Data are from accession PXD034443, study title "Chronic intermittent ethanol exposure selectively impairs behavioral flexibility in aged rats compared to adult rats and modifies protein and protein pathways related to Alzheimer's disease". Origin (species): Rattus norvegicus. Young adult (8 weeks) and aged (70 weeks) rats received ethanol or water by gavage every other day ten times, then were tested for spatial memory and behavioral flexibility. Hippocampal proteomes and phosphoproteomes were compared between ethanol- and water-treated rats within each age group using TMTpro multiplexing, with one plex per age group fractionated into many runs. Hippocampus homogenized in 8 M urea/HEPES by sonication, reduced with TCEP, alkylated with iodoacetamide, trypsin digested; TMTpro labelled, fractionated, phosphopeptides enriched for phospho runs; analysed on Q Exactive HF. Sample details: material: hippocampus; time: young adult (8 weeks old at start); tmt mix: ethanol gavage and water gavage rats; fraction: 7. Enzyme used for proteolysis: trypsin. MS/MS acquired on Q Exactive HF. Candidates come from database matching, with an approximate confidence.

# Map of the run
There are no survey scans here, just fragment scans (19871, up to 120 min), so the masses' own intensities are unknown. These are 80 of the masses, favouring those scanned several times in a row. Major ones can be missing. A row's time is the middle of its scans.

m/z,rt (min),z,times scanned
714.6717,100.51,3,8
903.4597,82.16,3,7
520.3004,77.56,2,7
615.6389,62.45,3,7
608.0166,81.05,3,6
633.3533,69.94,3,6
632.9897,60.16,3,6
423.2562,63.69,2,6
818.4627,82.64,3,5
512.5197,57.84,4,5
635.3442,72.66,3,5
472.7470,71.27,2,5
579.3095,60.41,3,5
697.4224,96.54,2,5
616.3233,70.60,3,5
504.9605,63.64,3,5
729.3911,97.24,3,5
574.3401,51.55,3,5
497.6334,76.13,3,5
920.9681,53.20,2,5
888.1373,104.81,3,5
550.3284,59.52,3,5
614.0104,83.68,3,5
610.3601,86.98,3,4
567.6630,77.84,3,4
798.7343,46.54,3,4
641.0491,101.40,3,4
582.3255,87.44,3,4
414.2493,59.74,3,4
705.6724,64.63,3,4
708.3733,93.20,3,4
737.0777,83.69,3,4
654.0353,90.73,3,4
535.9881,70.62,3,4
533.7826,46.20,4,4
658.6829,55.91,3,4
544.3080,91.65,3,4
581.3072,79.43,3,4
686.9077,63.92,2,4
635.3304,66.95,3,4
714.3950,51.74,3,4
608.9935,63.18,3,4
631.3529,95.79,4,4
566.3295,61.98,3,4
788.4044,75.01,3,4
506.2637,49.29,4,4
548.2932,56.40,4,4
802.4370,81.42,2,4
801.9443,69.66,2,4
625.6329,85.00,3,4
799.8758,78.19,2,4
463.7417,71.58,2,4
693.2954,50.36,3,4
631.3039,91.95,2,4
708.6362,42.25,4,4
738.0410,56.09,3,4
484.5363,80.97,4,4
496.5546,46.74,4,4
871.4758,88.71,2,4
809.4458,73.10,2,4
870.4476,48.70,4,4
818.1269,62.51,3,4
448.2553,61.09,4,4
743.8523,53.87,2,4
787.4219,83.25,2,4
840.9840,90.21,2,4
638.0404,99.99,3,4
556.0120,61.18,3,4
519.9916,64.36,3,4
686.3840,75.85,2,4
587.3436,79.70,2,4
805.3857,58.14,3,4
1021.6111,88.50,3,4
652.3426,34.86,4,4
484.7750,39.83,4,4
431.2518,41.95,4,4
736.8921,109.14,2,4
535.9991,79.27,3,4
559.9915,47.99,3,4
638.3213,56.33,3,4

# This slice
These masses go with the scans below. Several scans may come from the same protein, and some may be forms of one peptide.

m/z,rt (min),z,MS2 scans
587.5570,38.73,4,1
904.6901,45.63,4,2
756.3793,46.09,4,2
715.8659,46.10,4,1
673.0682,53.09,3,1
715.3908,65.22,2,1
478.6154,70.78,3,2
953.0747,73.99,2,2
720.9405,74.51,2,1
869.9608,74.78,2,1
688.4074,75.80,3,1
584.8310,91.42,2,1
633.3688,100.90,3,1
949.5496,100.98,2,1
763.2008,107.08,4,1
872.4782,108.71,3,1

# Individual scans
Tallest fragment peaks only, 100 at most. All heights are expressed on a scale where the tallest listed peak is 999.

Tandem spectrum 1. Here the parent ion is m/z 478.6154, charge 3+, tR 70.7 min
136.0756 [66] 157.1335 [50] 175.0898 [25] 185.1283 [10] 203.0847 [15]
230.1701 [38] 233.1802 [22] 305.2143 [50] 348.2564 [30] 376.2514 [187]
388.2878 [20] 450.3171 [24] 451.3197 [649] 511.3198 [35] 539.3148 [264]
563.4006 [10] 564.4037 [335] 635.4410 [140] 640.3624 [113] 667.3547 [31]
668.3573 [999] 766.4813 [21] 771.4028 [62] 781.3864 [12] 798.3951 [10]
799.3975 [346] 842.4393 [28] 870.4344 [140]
Best candidate: (+304.21)-AYEMALK(+304.21)
Confidence in the match: 99%
Alternatives: -
Source protein: Glycolipid transfer protein (GLTP, B0BNM9)
Identified fragments: 136.0756 immonium Y, 157.1335 internal-AL-CO, 175.0898 internal-MA-CO, 185.1283 internal-AL, 203.0847 internal-MA, 305.2143 intact tag, 348.2564 a1, 376.2514 b1, 451.3197 y1, 511.3198 a2, 539.3148 b2, 564.4037 y2, 635.4410 y3, 640.3624 a3, 668.3573 b3, 766.4813 y4, 771.4028 a4, 781.3864 b4-H2O, 799.3975 b4, 842.4393 a5, 870.4344 b5

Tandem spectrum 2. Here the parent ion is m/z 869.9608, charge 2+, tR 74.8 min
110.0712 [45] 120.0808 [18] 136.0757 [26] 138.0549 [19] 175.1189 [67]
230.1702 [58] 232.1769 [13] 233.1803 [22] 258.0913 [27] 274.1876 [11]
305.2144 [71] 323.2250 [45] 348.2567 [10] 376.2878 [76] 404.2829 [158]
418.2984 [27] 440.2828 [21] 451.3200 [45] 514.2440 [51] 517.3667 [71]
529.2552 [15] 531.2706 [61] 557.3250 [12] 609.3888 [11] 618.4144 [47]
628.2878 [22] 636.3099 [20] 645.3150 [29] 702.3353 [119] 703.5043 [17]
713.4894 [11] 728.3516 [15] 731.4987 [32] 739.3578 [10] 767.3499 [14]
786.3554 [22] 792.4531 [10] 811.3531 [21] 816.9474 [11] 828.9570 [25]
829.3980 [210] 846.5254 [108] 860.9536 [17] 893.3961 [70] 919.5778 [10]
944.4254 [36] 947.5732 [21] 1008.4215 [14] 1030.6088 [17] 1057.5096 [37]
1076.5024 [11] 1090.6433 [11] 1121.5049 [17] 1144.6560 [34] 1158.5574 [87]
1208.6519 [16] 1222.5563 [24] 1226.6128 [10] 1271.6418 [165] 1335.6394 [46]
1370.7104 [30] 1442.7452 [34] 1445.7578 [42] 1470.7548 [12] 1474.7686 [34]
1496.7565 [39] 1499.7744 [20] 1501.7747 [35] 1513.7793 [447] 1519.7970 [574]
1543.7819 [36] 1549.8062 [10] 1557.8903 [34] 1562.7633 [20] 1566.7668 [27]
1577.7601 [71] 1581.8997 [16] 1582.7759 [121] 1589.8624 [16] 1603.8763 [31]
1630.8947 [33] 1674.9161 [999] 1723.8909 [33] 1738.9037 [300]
Best candidate: (+304.21)-VLTLDTM(+15.99)NPC(+57.02)VR
Confidence in the match: 99%
Alternatives: -
Source protein: Alanine aminotransferase 1 (Gpt, P25409)
Identified fragments: 175.1189 y1, 274.1876 y2, 305.2144 intact tag, 376.2878 a1, 404.2829 b1, 514.2440 y4-NH3, 517.3667 b2, 531.2706 y4, 618.4144 b3, 628.2878 y5-NH3, 645.3150 y5, 703.5043 a4, 713.4894 b4-H2O, 728.3516 y6-CH4SO, 731.4987 b4, 829.3980 y7-CH4SO, 846.5254 b5, 860.9536 prec-H2O 2+, 893.3961 y7, 919.5778 a6, 944.4254 y8-CH4SO, 947.5732 b6, 1008.4215 y8, 1030.6088 b7-CH4SO, 1057.5096 y9-CH4SO, 1121.5049 y9, 1144.6560 b8-CH4SO, 1158.5574 y10-CH4SO, 1208.6519 b8, 1222.5563 y10, 1271.6418 y11-CH4SO, 1335.6394 y11, 1738.9037 prec

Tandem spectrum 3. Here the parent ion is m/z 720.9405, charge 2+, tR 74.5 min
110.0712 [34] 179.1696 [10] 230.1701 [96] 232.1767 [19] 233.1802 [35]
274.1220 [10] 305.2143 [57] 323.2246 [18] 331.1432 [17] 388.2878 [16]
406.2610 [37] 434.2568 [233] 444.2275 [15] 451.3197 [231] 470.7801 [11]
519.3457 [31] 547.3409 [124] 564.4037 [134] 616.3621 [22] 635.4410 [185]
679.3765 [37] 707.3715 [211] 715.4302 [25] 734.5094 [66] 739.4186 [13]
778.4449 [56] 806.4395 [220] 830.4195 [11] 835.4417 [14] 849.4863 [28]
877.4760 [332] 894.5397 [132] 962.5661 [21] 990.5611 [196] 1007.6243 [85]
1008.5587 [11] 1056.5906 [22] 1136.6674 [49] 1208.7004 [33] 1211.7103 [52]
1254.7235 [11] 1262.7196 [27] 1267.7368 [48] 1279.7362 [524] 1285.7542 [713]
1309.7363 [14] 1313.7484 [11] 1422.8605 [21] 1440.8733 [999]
Best candidate: (+304.21)-EIC(+57.02)VAIK(+304.21)
Confidence in the match: 99%
Alternatives: -
Source protein: receptor protein-tyrosine kinase (Epha4, D3ZZK3)
Identified fragments: 274.1220 internal-IC(+57.02), 305.2143 intact tag, 331.1432 internal-C(+57.02)VA, 406.2610 a1, 434.2568 b1, 444.2275 internal-IC(+57.02)VA, 451.3197 y1, 519.3457 a2, 547.3409 b2, 564.4037 y2, 635.4410 y3, 679.3765 a3, 707.3715 b3, 734.5094 y4, 778.4449 a4, 806.4395 b4, 849.4863 a5, 877.4760 b5, 894.5397 y5, 962.5661 a6, 990.5611 b6, 1007.6243 y6, 1440.8733 prec

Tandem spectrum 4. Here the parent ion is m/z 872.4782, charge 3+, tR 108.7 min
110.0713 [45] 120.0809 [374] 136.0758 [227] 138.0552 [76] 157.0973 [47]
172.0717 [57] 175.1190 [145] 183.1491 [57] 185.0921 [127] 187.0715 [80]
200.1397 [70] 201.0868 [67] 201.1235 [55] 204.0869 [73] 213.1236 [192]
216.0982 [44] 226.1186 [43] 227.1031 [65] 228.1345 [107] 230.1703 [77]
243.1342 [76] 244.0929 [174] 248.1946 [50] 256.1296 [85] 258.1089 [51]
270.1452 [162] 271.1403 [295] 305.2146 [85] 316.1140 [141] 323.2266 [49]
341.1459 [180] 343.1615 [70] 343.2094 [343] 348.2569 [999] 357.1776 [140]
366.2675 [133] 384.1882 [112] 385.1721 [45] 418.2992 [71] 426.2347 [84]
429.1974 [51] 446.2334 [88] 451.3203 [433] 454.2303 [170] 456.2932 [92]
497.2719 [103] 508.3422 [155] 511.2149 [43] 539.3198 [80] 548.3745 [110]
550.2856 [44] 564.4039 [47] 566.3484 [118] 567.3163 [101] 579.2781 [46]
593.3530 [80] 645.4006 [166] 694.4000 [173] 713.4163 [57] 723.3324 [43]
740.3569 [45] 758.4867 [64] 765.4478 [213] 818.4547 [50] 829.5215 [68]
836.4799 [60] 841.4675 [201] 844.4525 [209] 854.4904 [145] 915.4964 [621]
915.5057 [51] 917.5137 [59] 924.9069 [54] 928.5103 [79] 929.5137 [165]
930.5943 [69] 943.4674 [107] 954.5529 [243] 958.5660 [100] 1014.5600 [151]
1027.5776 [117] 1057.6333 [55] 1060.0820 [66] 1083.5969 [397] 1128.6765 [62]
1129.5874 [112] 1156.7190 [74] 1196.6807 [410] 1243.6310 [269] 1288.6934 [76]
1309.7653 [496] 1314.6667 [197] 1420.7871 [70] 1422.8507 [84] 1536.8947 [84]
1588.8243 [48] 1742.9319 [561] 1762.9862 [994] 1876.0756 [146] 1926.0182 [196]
Best candidate: (+42.01)-AVGNINELPENILLELFTHIPAR
Confidence in the match: 99%
Alternatives: -
Source protein: F-box protein 44 (Fbxo44, D4A6R1)
Identified fragments: 110.0713 immonium H, 120.0809 immonium F, 175.1190 y1, 213.1236 b2, 270.1452 b3, 271.1403 internal-VGN, 341.1459 internal-PEN, 343.2094 y3, 357.1776 internal-INE, 384.1882 b4, 454.2303 internal-NELP, 456.2932 y4, 497.2719 b5, 567.3163 internal-PENIL, 593.3530 y5, 694.4000 y6, 723.3324 b7-NH3, 740.3569 b7, 841.4675 y7, 954.5529 y8, 1060.0820 y18 2+, 1083.5969 y9, 1196.6807 y10, 1309.7653 y11, 1422.8507 y12, 1536.8947 y13, 1762.9862 y15, 1876.0756 y16
Another precursor seems to contribute: (+304.21)-AFLEYVAESLEPPSPFELLEPPATGGFLR, charge 4, m/z 870.96; its peaks: 765.4478 b4, 818.4547 y8, 915.5057 y9, 928.5103 b5, 1027.5776 b6

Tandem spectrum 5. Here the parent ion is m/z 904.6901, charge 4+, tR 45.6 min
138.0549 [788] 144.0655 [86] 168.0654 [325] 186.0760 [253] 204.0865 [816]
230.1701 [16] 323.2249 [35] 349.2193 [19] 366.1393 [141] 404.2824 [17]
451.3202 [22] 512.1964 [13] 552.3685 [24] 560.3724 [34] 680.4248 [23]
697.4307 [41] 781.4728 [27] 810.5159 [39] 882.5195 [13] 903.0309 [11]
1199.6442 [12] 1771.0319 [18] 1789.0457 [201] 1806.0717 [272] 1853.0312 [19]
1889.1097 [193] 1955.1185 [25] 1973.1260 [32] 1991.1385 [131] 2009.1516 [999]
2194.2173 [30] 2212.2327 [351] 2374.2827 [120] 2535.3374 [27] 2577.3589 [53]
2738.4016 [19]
Best candidate: (+304.21)-VGVHIN(+1809.67)TTQTK(+304.21)
Confidence in the match: 90%
Alternatives: -
Source protein: Contactin associated protein 2 (Cntnap2, A0A8I6GH02)
Identified fragments: 138.0549 HexNAc fragment oxonium, 144.0655 HexNAc fragment oxonium, 168.0654 HexNAc-2H2O oxonium, 186.0760 HexNAc-H2O oxonium, 204.0865 HexNAc oxonium, 349.2193 b4 2+, 366.1393 HexHexNAc oxonium, 404.2824 b1, 451.3202 y1, 512.1964 HexHexNAcFuc oxonium, 552.3685 y2, 560.3724 b3, 680.4248 y3, 697.4307 b4, 781.4728 y4, 810.5159 b5, 882.5195 y5, 1806.0717 Y0, 2009.1516 Y1, 2212.2327 Y2, 2374.2827 Y3

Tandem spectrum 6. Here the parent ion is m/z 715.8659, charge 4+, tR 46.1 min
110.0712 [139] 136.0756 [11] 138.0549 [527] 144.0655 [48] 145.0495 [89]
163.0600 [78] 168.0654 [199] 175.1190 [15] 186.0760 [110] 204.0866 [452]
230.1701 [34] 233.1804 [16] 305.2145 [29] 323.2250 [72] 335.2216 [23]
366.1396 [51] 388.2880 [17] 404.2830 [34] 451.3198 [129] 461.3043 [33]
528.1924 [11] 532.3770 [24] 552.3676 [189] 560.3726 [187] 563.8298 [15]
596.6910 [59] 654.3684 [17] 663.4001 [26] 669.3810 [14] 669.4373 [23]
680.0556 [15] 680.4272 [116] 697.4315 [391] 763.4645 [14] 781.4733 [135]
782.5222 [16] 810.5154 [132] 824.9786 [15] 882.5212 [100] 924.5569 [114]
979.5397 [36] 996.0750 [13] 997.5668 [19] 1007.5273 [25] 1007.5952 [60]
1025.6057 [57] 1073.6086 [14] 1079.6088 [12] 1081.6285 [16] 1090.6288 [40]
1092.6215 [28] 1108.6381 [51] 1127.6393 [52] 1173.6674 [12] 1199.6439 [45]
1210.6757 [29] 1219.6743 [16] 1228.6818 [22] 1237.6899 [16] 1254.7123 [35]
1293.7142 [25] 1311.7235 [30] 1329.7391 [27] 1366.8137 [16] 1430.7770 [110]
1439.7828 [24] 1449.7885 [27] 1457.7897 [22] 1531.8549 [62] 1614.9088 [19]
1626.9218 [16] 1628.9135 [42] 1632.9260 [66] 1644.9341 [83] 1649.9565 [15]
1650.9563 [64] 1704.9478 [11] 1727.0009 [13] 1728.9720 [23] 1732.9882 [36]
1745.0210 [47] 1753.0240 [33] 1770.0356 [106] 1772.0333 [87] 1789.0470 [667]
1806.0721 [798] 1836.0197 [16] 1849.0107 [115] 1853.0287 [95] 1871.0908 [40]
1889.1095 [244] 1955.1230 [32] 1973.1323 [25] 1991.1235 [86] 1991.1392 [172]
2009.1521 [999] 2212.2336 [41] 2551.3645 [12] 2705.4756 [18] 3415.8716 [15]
Best candidate: (+304.21)-VGVHIN(+1054.37)TTQTK(+304.21)
Confidence in the match: 90%
Alternatives: -
Source protein: Contactin associated protein 2 (Cntnap2, A0A8I6GH02)
Identified fragments: 110.0712 immonium H, 138.0549 HexNAc fragment oxonium, 144.0655 HexNAc fragment oxonium, 168.0654 HexNAc-2H2O oxonium, 186.0760 HexNAc-H2O oxonium, 204.0866 HexNAc oxonium, 305.2145 intact tag, 366.1396 HexHexNAc oxonium, 404.2830 b1, 451.3198 y1, 461.3043 b2, 528.1924 Hex2HexNAc oxonium, 532.3770 a3, 552.3676 y2, 560.3726 b3, 563.8298 b8 2+, 663.4001 y3-NH3, 669.3810 b10-H2O 2+, 669.4373 a4, 680.4272 y3, 697.4315 b4, 763.4645 y4-H2O, 781.4733 y4, 782.5222 a5, 810.5154 b5, 882.5212 y5, 924.5569 b6, 979.5397 y6-NH3, 1007.5952 b7-H2O, 1025.6057 b7, 1092.6215 y7-NH3, 1108.6381 b8-H2O, 1237.6899 b9-NH3, 1254.7123 b9, 1806.0721 Y0, 2009.1521 Y1, 2212.2336 Y2

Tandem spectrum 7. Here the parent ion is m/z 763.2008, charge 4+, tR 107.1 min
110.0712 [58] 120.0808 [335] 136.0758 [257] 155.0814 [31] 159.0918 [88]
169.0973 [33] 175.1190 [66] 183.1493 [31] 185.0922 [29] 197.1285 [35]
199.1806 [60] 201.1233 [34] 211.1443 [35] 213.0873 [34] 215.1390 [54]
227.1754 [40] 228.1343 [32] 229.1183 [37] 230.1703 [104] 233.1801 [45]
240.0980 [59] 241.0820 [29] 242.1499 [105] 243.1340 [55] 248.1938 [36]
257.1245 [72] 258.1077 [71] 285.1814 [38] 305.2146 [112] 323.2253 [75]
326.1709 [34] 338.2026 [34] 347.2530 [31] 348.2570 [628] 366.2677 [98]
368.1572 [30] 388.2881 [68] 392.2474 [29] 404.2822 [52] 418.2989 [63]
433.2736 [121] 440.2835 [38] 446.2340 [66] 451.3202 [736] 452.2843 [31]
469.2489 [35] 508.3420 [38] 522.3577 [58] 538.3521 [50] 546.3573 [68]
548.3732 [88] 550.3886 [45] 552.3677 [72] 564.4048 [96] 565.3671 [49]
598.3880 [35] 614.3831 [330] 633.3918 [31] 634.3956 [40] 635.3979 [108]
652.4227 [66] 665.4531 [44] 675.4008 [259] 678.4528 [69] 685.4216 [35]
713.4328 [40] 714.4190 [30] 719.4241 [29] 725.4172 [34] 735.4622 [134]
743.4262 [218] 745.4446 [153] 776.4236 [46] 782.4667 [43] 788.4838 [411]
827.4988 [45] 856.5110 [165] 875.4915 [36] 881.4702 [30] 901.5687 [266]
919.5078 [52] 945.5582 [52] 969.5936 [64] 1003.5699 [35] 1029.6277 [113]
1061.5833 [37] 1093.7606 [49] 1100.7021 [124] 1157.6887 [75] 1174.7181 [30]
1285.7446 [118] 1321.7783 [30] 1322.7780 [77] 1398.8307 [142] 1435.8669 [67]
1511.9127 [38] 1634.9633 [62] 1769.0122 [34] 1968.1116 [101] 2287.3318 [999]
Best candidate: (+304.21)-QLEILQQQLLQEQALLLEYK(+304.21)
Confidence in the match: 99%
Alternatives: -
Source protein: non-specific serine/threonine protein kinase (Mink1, A0A0G2JV77)
Identified fragments: 136.0758 immonium Y, 305.2146 intact tag, 433.2736 b1, 451.3202 y1, 546.3573 b2, 614.3831 y2, 675.4008 b3, 725.4172 y3-H2O, 743.4262 y3, 788.4838 b4, 856.5110 y4, 901.5687 b5, 969.5936 y5, 1029.6277 b6, 1157.6887 b7, 1285.7446 b8, 1398.8307 b9, 1511.9127 b10, 1769.0122 b12, 1968.1116 b14

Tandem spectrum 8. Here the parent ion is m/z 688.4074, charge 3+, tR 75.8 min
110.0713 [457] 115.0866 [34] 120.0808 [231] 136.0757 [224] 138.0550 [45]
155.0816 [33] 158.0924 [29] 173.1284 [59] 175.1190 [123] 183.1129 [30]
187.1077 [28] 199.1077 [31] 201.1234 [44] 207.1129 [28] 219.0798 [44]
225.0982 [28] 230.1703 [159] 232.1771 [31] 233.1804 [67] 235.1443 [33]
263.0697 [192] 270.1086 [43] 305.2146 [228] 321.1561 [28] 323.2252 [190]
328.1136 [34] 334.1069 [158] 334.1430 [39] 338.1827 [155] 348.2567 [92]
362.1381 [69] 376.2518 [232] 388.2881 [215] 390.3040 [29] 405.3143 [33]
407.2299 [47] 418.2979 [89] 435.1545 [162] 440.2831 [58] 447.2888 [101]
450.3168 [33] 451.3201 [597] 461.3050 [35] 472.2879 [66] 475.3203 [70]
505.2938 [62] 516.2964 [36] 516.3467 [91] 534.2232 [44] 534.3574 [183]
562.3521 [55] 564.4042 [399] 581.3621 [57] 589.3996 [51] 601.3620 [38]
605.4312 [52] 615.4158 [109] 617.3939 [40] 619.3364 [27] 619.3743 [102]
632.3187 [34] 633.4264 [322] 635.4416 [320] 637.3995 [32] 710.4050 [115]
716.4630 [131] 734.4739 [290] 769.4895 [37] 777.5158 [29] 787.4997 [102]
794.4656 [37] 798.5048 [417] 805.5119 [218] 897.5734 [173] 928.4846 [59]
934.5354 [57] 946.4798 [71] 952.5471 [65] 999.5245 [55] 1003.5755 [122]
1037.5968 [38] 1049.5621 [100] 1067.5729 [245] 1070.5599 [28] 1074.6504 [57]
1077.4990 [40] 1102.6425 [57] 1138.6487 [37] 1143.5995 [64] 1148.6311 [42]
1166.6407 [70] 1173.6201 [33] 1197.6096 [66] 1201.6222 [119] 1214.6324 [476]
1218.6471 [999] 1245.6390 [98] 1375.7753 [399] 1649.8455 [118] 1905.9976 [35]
Best candidate: K(+304.21)TVTAM(+15.99)DVVYALK(+304.21)
Confidence in the match: 95%
Alternatives: -
Source protein: Histone H4 (H4c2, P62804)
Identified fragments: 136.0757 immonium Y, 305.2146 intact tag, 334.1069 internal-AM(+15.99)D, 362.1381 internal-M(+15.99)DV, 405.3143 a1, 435.1545 internal-TAM(+15.99)D, 451.3201 y1, 516.3467 b2-H2O, 534.3574 b2, 564.4042 y2, 605.4312 a3, 615.4158 b3-H2O, 633.4264 b3, 635.4416 y3, 716.4630 b4-H2O, 734.4739 b4, 777.5158 a5, 787.4997 b5-H2O, 798.5048 y4, 805.5119 b5, 897.5734 y5, 934.5354 b6-H2O, 952.5471 b6, 1003.5755 b7-CH4SO, 1049.5621 b7-H2O, 1067.5729 b7, 1102.6425 b8-CH4SO, 1138.6487 a8, 1148.6311 b8-H2O, 1166.6407 b8

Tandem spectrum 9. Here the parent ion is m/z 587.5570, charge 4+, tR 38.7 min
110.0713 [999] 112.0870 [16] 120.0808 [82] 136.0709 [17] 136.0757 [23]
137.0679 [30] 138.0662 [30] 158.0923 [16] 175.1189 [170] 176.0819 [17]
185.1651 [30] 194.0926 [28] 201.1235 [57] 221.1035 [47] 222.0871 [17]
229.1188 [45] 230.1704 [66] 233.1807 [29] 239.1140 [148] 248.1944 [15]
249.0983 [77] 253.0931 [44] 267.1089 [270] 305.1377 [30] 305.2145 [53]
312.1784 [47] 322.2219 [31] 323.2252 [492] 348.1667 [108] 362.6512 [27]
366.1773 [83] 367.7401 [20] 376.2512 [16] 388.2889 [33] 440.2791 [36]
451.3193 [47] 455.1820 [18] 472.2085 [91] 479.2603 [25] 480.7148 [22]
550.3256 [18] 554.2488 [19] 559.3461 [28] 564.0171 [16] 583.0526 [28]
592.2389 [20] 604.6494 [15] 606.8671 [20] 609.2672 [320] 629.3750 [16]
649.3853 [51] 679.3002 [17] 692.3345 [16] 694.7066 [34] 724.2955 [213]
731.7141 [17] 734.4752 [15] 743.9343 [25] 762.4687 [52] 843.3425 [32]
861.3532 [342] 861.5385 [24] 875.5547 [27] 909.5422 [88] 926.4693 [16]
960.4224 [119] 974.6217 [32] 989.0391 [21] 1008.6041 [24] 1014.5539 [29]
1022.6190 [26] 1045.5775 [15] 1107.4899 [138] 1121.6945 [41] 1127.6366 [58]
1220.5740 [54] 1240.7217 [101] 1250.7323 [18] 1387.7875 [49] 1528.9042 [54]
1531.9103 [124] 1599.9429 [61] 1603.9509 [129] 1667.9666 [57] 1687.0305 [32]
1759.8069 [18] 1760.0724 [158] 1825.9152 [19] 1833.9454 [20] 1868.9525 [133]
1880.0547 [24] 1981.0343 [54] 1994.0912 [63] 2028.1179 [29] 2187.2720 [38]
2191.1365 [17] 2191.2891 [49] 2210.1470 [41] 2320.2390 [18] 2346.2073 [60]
Best candidate: (+304.21)-HEVIGSSLLFVHDHC(+57.02)HR
Confidence in the match: 99%
Alternatives: -
Source protein: Inositol-trisphosphate 3-kinase A (Itpka, P17105)
Identified fragments: 110.0713 immonium H, 112.0870 immonium R-NH3, 120.0808 immonium F, 158.0923 y1-NH3, 175.1189 y1, 201.1235 internal-SL, 229.1188 internal-EV, 253.0931 internal-HD, 305.1377 y4 2+, 305.2145 intact tag, 312.1784 y2, 362.6512 y5 2+, 455.1820 y3-NH3, 472.2085 y3, 480.7148 y7 2+, 554.2488 y8 2+, 583.0526 prec-H2O 4+, 592.2389 y4-NH3, 609.2672 y4, 724.2955 y5, 743.9343 b11 2+, 843.3425 y6-H2O, 861.3532 y6, 960.4224 y7, 1014.5539 b7, 1107.4899 y8, 1127.6366 b8, 1220.5740 y9, 1240.7217 b9, 1387.7875 b10

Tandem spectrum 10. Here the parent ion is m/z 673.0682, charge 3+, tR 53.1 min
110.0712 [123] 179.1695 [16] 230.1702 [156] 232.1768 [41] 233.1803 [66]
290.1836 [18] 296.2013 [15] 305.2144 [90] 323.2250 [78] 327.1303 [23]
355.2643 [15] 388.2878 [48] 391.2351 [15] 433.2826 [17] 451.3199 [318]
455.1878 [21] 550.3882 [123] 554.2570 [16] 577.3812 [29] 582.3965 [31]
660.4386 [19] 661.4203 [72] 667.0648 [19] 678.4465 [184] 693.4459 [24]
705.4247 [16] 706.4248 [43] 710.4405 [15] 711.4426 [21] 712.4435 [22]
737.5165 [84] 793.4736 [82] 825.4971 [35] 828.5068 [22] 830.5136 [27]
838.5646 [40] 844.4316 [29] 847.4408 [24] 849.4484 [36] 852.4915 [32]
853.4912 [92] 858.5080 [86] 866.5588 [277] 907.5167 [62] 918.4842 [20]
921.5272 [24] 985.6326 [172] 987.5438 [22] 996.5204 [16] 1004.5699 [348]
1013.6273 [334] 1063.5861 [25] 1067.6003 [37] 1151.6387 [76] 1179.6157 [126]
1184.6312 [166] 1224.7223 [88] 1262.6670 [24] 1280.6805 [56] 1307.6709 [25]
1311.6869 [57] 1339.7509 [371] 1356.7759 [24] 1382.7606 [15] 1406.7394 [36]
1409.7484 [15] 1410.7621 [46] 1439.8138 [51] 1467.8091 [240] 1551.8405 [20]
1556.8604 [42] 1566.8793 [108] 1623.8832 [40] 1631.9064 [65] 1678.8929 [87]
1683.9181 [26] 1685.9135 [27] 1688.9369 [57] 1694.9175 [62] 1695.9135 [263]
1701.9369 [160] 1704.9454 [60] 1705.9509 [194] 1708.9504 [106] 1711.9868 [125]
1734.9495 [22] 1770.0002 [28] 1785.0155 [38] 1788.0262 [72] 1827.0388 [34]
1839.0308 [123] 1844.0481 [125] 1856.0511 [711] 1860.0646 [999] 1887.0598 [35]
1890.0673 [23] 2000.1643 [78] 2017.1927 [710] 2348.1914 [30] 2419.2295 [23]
Best candidate: (+304.21)-K(+304.21)EFPNDQVK(+304.21)
Confidence in the match: 99%
Alternatives: -
Source protein: F-box protein 44 (Fbxo44, D4A6R1)
Identified fragments: 305.2144 intact tag, 327.1303 internal-PND, 451.3199 y1, 455.1878 internal-PNDQ, 550.3882 y2, 554.2570 internal-PNDQV, 660.4386 y3-H2O, 661.4203 y3-NH3, 667.0648 prec-H2O 3+, 678.4465 y3, 737.5165 b1, 793.4736 y4, 838.5646 a2, 866.5588 b2, 907.5167 y5, 985.6326 a3, 987.5438 y6-NH3, 1004.5699 y6, 1013.6273 b3, 1151.6387 y7, 1224.7223 b5, 1262.6670 y8-H2O, 1280.6805 y8, 1339.7509 b6, 1439.8138 a7, 1467.8091 b7, 1566.8793 b8, 2017.1927 prec

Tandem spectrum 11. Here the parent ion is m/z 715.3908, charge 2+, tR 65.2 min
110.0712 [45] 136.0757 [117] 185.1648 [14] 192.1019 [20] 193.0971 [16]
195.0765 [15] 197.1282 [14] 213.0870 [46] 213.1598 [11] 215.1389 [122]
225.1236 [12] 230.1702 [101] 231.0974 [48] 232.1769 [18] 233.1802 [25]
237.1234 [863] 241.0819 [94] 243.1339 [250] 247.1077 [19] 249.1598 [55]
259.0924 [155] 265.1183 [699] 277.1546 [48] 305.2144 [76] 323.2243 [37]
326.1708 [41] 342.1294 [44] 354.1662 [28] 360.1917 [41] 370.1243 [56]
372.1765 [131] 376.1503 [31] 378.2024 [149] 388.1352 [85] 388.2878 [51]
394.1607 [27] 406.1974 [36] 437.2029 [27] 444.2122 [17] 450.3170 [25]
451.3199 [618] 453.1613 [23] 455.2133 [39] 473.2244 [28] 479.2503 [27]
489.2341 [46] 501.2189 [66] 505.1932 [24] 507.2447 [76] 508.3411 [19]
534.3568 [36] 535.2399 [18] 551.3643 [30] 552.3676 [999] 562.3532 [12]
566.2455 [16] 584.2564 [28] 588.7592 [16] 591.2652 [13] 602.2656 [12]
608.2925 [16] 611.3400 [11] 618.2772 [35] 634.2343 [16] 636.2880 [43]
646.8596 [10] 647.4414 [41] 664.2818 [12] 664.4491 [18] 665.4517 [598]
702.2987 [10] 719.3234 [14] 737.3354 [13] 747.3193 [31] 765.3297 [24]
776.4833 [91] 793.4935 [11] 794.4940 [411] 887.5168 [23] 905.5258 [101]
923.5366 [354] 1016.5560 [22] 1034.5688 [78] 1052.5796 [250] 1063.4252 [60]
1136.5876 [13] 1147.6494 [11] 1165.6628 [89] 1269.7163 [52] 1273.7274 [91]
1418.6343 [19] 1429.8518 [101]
Best candidate: TYLEEELTK(+304.21)
Confidence in the match: 99%
Alternatives: -
Source protein: Inositol-trisphosphate 3-kinase A (Itpka, P17105) (or a close relative)
Identified fragments: 136.0757 immonium Y, 197.1282 internal-LT-H2O, 215.1389 internal-LT, 225.1236 internal-LE-H2O, 231.0974 internal-EE-CO, 237.1234 a2, 241.0819 internal-EE-H2O, 243.1339 internal-LE, 247.1077 b2-H2O, 249.1598 internal-YL-CO, 259.0924 internal-EE, 265.1183 b2, 277.1546 internal-YL, 305.2144 intact tag, 354.1662 internal-LEE-H2O, 360.1917 b3-H2O, 370.1243 internal-EEE-H2O, 372.1765 internal-LEE, 378.2024 b3, 388.1352 internal-EEE, 406.1974 internal-YLE, 451.3199 y1, 473.2244 internal-EELT, 479.2503 a4, 489.2341 b4-H2O, 501.2189 internal-LEEE, 507.2447 b4, 534.3568 y2-H2O, 535.2399 internal-YLEE, 552.3676 y2, 608.2925 a5, 618.2772 b5-H2O, 636.2880 b5, 647.4414 y3-H2O, 665.4517 y3, 737.3354 a6, 747.3193 b6-H2O, 765.3297 b6, 776.4833 y4-H2O, 794.4940 y4, 905.5258 y5-H2O, 923.5366 y5, 1034.5688 y6-H2O, 1052.5796 y6, 1147.6494 y7-H2O, 1165.6628 y7

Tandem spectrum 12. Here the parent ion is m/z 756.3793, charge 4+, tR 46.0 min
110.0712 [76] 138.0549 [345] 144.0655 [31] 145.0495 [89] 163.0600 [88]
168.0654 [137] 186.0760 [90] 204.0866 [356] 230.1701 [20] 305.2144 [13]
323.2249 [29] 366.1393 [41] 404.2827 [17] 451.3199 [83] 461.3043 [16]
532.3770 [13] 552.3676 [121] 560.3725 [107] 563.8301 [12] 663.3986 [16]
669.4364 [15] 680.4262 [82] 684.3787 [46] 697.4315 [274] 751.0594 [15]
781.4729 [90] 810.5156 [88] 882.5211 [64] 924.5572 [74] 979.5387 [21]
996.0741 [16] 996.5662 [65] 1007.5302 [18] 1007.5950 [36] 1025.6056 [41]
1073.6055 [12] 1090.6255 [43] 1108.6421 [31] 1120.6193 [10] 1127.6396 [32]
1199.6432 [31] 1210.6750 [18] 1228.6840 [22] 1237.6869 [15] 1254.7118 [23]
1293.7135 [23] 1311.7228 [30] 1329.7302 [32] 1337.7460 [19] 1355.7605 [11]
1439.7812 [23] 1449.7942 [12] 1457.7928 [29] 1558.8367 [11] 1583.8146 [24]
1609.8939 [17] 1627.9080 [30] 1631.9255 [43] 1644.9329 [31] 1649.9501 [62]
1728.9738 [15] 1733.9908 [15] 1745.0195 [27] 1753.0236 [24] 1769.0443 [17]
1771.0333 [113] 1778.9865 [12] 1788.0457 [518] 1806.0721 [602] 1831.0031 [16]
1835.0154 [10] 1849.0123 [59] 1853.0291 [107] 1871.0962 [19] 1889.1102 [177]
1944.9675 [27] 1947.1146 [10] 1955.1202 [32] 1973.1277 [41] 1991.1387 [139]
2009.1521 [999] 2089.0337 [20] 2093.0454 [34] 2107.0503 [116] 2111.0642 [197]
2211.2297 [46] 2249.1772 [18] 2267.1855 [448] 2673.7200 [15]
Best candidate: (+304.21)-VGVHIN(+1216.42)TTQTK(+304.21)
Confidence in the match: 90%
Alternatives: -
Source protein: Contactin associated protein 2 (Cntnap2, A0A8I6GH02)
Identified fragments: 110.0712 immonium H, 138.0549 HexNAc fragment oxonium, 144.0655 HexNAc fragment oxonium, 168.0654 HexNAc-2H2O oxonium, 186.0760 HexNAc-H2O oxonium, 204.0866 HexNAc oxonium, 305.2144 intact tag, 366.1393 HexHexNAc oxonium, 404.2827 b1, 451.3199 y1, 461.3043 b2, 532.3770 a3, 552.3676 y2, 560.3725 b3, 563.8301 b8 2+, 663.3986 y3-NH3, 669.4364 a4, 680.4262 y3, 697.4315 b4, 781.4729 y4, 810.5156 b5, 882.5211 y5, 924.5572 b6, 979.5387 y6-NH3, 996.5662 y6, 1007.5950 b7-H2O, 1025.6056 b7, 1108.6421 b8-H2O, 1237.6869 b9-NH3, 1254.7118 b9, 1337.7460 b10-H2O, 1355.7605 b10, 1806.0721 Y0, 2009.1521 Y1

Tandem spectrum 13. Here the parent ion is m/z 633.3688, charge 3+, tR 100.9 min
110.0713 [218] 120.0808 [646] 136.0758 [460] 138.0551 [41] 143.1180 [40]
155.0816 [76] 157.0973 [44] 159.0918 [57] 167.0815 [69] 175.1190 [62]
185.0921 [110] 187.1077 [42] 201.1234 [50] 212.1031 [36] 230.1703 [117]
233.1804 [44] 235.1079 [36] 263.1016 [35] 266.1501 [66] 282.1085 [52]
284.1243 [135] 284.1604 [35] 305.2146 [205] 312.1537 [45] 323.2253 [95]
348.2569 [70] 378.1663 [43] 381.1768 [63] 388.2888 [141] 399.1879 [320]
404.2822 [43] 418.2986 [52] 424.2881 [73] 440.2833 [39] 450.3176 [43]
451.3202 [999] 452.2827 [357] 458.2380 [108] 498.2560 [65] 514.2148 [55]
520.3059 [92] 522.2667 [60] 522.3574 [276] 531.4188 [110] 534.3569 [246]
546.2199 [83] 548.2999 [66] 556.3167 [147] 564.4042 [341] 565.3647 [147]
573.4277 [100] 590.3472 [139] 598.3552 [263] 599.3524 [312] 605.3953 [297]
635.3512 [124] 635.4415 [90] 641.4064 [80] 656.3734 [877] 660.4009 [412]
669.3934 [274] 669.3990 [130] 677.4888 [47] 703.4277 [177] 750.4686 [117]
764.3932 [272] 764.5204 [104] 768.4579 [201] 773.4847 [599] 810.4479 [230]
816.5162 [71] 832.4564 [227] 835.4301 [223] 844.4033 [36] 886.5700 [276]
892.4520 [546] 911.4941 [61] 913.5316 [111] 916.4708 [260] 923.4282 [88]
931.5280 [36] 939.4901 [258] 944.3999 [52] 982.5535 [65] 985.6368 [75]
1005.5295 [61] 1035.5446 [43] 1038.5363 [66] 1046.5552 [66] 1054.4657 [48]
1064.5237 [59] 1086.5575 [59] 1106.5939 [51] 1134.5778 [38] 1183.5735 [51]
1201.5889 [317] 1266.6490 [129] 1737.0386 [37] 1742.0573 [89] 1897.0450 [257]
Best candidate: (+304.21)-GC(+57.02)LEAGLESLLK(+304.21)
Confidence in the match: 99%
Alternatives: -
Source protein: F-box protein 41 (Fbxo41, A0A0G2K9A9)
Identified fragments: 305.2146 intact tag, 451.3202 y1, 522.2667 b2, 564.4042 y2, 635.3512 b3, 677.4888 y3, 764.3932 b4, 764.5204 y4, 835.4301 b5, 892.4520 b6, 1005.5295 b7, 1134.5778 b8

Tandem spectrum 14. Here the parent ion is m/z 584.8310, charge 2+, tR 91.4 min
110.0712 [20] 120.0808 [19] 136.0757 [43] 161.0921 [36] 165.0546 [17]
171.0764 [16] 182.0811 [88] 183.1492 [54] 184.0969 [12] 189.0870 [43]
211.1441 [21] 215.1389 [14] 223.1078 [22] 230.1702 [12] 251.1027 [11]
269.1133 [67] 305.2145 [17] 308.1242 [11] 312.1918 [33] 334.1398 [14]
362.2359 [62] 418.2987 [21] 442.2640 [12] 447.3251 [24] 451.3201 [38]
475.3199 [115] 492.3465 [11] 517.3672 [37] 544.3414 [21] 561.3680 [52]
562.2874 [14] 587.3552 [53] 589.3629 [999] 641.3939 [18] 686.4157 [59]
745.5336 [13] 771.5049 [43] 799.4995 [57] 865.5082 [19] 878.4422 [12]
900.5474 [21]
Best candidate: (+304.21)-GLNPLTSY
Confidence in the match: 99%
Alternatives: -
Source protein: receptor protein-tyrosine kinase (Epha4, D3ZZK3)
Identified fragments: 136.0757 immonium Y, 161.0921 internal-TS-CO, 171.0764 internal-TS-H2O, 182.0811 y1, 183.1492 internal-PL-CO, 189.0870 internal-TS, 211.1441 internal-PL, 215.1389 internal-LT, 251.1027 y2-H2O, 269.1133 y2, 305.2145 intact tag, 312.1918 internal-PLT, 362.2359 b1, 447.3251 a2, 475.3199 b2, 561.3680 a3, 562.2874 y5-H2O, 589.3629 b3, 686.4157 b4, 771.5049 a5, 799.4995 b5, 900.5474 b6

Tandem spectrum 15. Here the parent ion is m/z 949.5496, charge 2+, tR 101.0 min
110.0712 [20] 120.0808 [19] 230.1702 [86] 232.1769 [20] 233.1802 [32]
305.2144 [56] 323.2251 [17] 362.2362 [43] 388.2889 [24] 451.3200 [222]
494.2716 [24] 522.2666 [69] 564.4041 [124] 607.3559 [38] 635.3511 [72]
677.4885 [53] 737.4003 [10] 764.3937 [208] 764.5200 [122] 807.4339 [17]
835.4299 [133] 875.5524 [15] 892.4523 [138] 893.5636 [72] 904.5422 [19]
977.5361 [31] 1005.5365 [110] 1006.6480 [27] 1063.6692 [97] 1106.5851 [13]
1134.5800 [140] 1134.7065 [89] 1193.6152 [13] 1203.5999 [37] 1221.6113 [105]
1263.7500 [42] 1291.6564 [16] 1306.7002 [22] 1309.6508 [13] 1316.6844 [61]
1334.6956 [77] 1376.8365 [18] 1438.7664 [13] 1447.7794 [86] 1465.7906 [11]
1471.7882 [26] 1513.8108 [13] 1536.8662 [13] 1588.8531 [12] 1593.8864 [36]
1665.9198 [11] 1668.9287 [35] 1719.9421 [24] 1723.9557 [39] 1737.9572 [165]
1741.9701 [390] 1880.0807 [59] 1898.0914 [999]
Same neutral mass as scan 13, at another charge and at about the same time. Recurring here: that scan's b5, b6, b7, b8, y1, y2, y3 and y4.
Best candidate: (+304.21)-GC(+57.02)LEAGLESLLK(+304.21)
Confidence in the match: 99%
Alternatives: -
Source protein: F-box protein 41 (Fbxo41, A0A0G2K9A9)
Identified fragments: 305.2144 intact tag, 362.2362 b1, 451.3200 y1, 494.2716 a2, 522.2666 b2, 564.4041 y2, 607.3559 a3, 635.3511 b3, 677.4885 y3, 764.3937 b4, 764.5200 y4, 807.4339 a5, 835.4299 b5, 875.5524 y5-H2O, 892.4523 b6, 893.5636 y5, 977.5361 a7, 1005.5365 b7, 1006.6480 y6, 1063.6692 y7, 1106.5851 a8, 1134.5800 b8, 1134.7065 y8, 1193.6152 a9, 1203.5999 b9-H2O, 1221.6113 b9, 1263.7500 y9, 1306.7002 a10, 1316.6844 b10-H2O, 1334.6956 b10, 1376.8365 y10, 1447.7794 b11, 1536.8662 y11, 1898.0914 prec

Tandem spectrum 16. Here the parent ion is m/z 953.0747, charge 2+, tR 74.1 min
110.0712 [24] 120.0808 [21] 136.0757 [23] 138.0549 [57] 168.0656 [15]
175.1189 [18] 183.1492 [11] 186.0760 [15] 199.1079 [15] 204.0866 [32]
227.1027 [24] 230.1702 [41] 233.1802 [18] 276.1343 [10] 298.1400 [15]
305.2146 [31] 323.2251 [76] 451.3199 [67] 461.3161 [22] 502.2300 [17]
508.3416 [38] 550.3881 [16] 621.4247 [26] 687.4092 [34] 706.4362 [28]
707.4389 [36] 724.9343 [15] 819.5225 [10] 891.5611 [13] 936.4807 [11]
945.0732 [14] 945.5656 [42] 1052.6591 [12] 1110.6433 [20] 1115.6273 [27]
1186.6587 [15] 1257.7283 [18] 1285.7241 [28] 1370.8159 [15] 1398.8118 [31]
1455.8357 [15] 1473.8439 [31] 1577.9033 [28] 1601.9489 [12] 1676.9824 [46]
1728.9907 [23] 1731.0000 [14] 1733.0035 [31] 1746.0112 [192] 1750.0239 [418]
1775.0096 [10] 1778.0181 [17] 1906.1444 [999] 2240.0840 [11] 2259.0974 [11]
Best candidate: (+304.21)-RPEQAVEAVLGK(+304.21)
Confidence in the match: 90%
Alternatives: -
Source protein: Lethal(2) giant larvae protein homolog 1 (Llgl1, Q8K4K5)
Identified fragments: 305.2146 intact tag, 451.3199 y1, 461.3161 b1, 508.3416 y2, 621.4247 y3, 687.4092 b3

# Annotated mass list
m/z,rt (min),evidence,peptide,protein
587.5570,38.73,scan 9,(+304.21)-HEVIGSSLLFVHDHC(+57.02)HR,Itpka
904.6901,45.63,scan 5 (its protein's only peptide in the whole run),(+304.21)-VGVHIN(+1809.67)TTQTK(+304.21),Cntnap2 (rests on one peptide)
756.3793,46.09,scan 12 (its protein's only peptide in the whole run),(+304.21)-VGVHIN(+1216.42)TTQTK(+304.21),Cntnap2 (rests on one peptide)
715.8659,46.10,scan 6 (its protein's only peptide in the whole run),(+304.21)-VGVHIN(+1054.37)TTQTK(+304.21),Cntnap2 (rests on one peptide)
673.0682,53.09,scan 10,(+304.21)-K(+304.21)EFPNDQVK(+304.21),Fbxo44
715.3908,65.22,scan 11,TYLEEELTK(+304.21),Itpka (or a close relative)
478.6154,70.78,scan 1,(+304.21)-AYEMALK(+304.21),GLTP
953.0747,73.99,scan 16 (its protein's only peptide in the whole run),(+304.21)-RPEQAVEAVLGK(+304.21),Llgl1 (rests on one peptide)
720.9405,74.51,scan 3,(+304.21)-EIC(+57.02)VAIK(+304.21),Epha4
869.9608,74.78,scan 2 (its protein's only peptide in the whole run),(+304.21)-VLTLDTM(+15.99)NPC(+57.02)VR,Gpt (rests on one peptide)
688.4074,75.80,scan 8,K(+304.21)TVTAM(+15.99)DVVYALK(+304.21),H4c2
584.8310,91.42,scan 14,(+304.21)-GLNPLTSY,Epha4
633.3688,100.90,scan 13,(+304.21)-GC(+57.02)LEAGLESLLK(+304.21),Fbxo41
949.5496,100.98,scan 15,(+304.21)-GC(+57.02)LEAGLESLLK(+304.21),Fbxo41
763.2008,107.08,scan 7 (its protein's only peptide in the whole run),(+304.21)-QLEILQQQLLQEQALLLEYK(+304.21),Mink1 (rests on one peptide)
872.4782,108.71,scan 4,(+42.01)-AVGNINELPENILLELFTHIPAR,Fbxo44

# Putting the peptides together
- Scans 3 and 14: 2 peptides of receptor protein-tyrosine kinase (Epha4, D3ZZK3). These scans cover residues 502-509 and 647-653 of its 986 residues.
- Scans 4 and 10: 2 peptides of F-box protein 44 (Fbxo44, D4A6R1). These scans cover residues 92-114 and 205-213 of its 345 residues.
- Scans 9 and 11: 2 peptides of Inositol-trisphosphate 3-kinase A (Itpka, P17105). These scans cover residues 267-275 and 391-407 of its 459 residues. 1 of the peptides could also come from a close relative.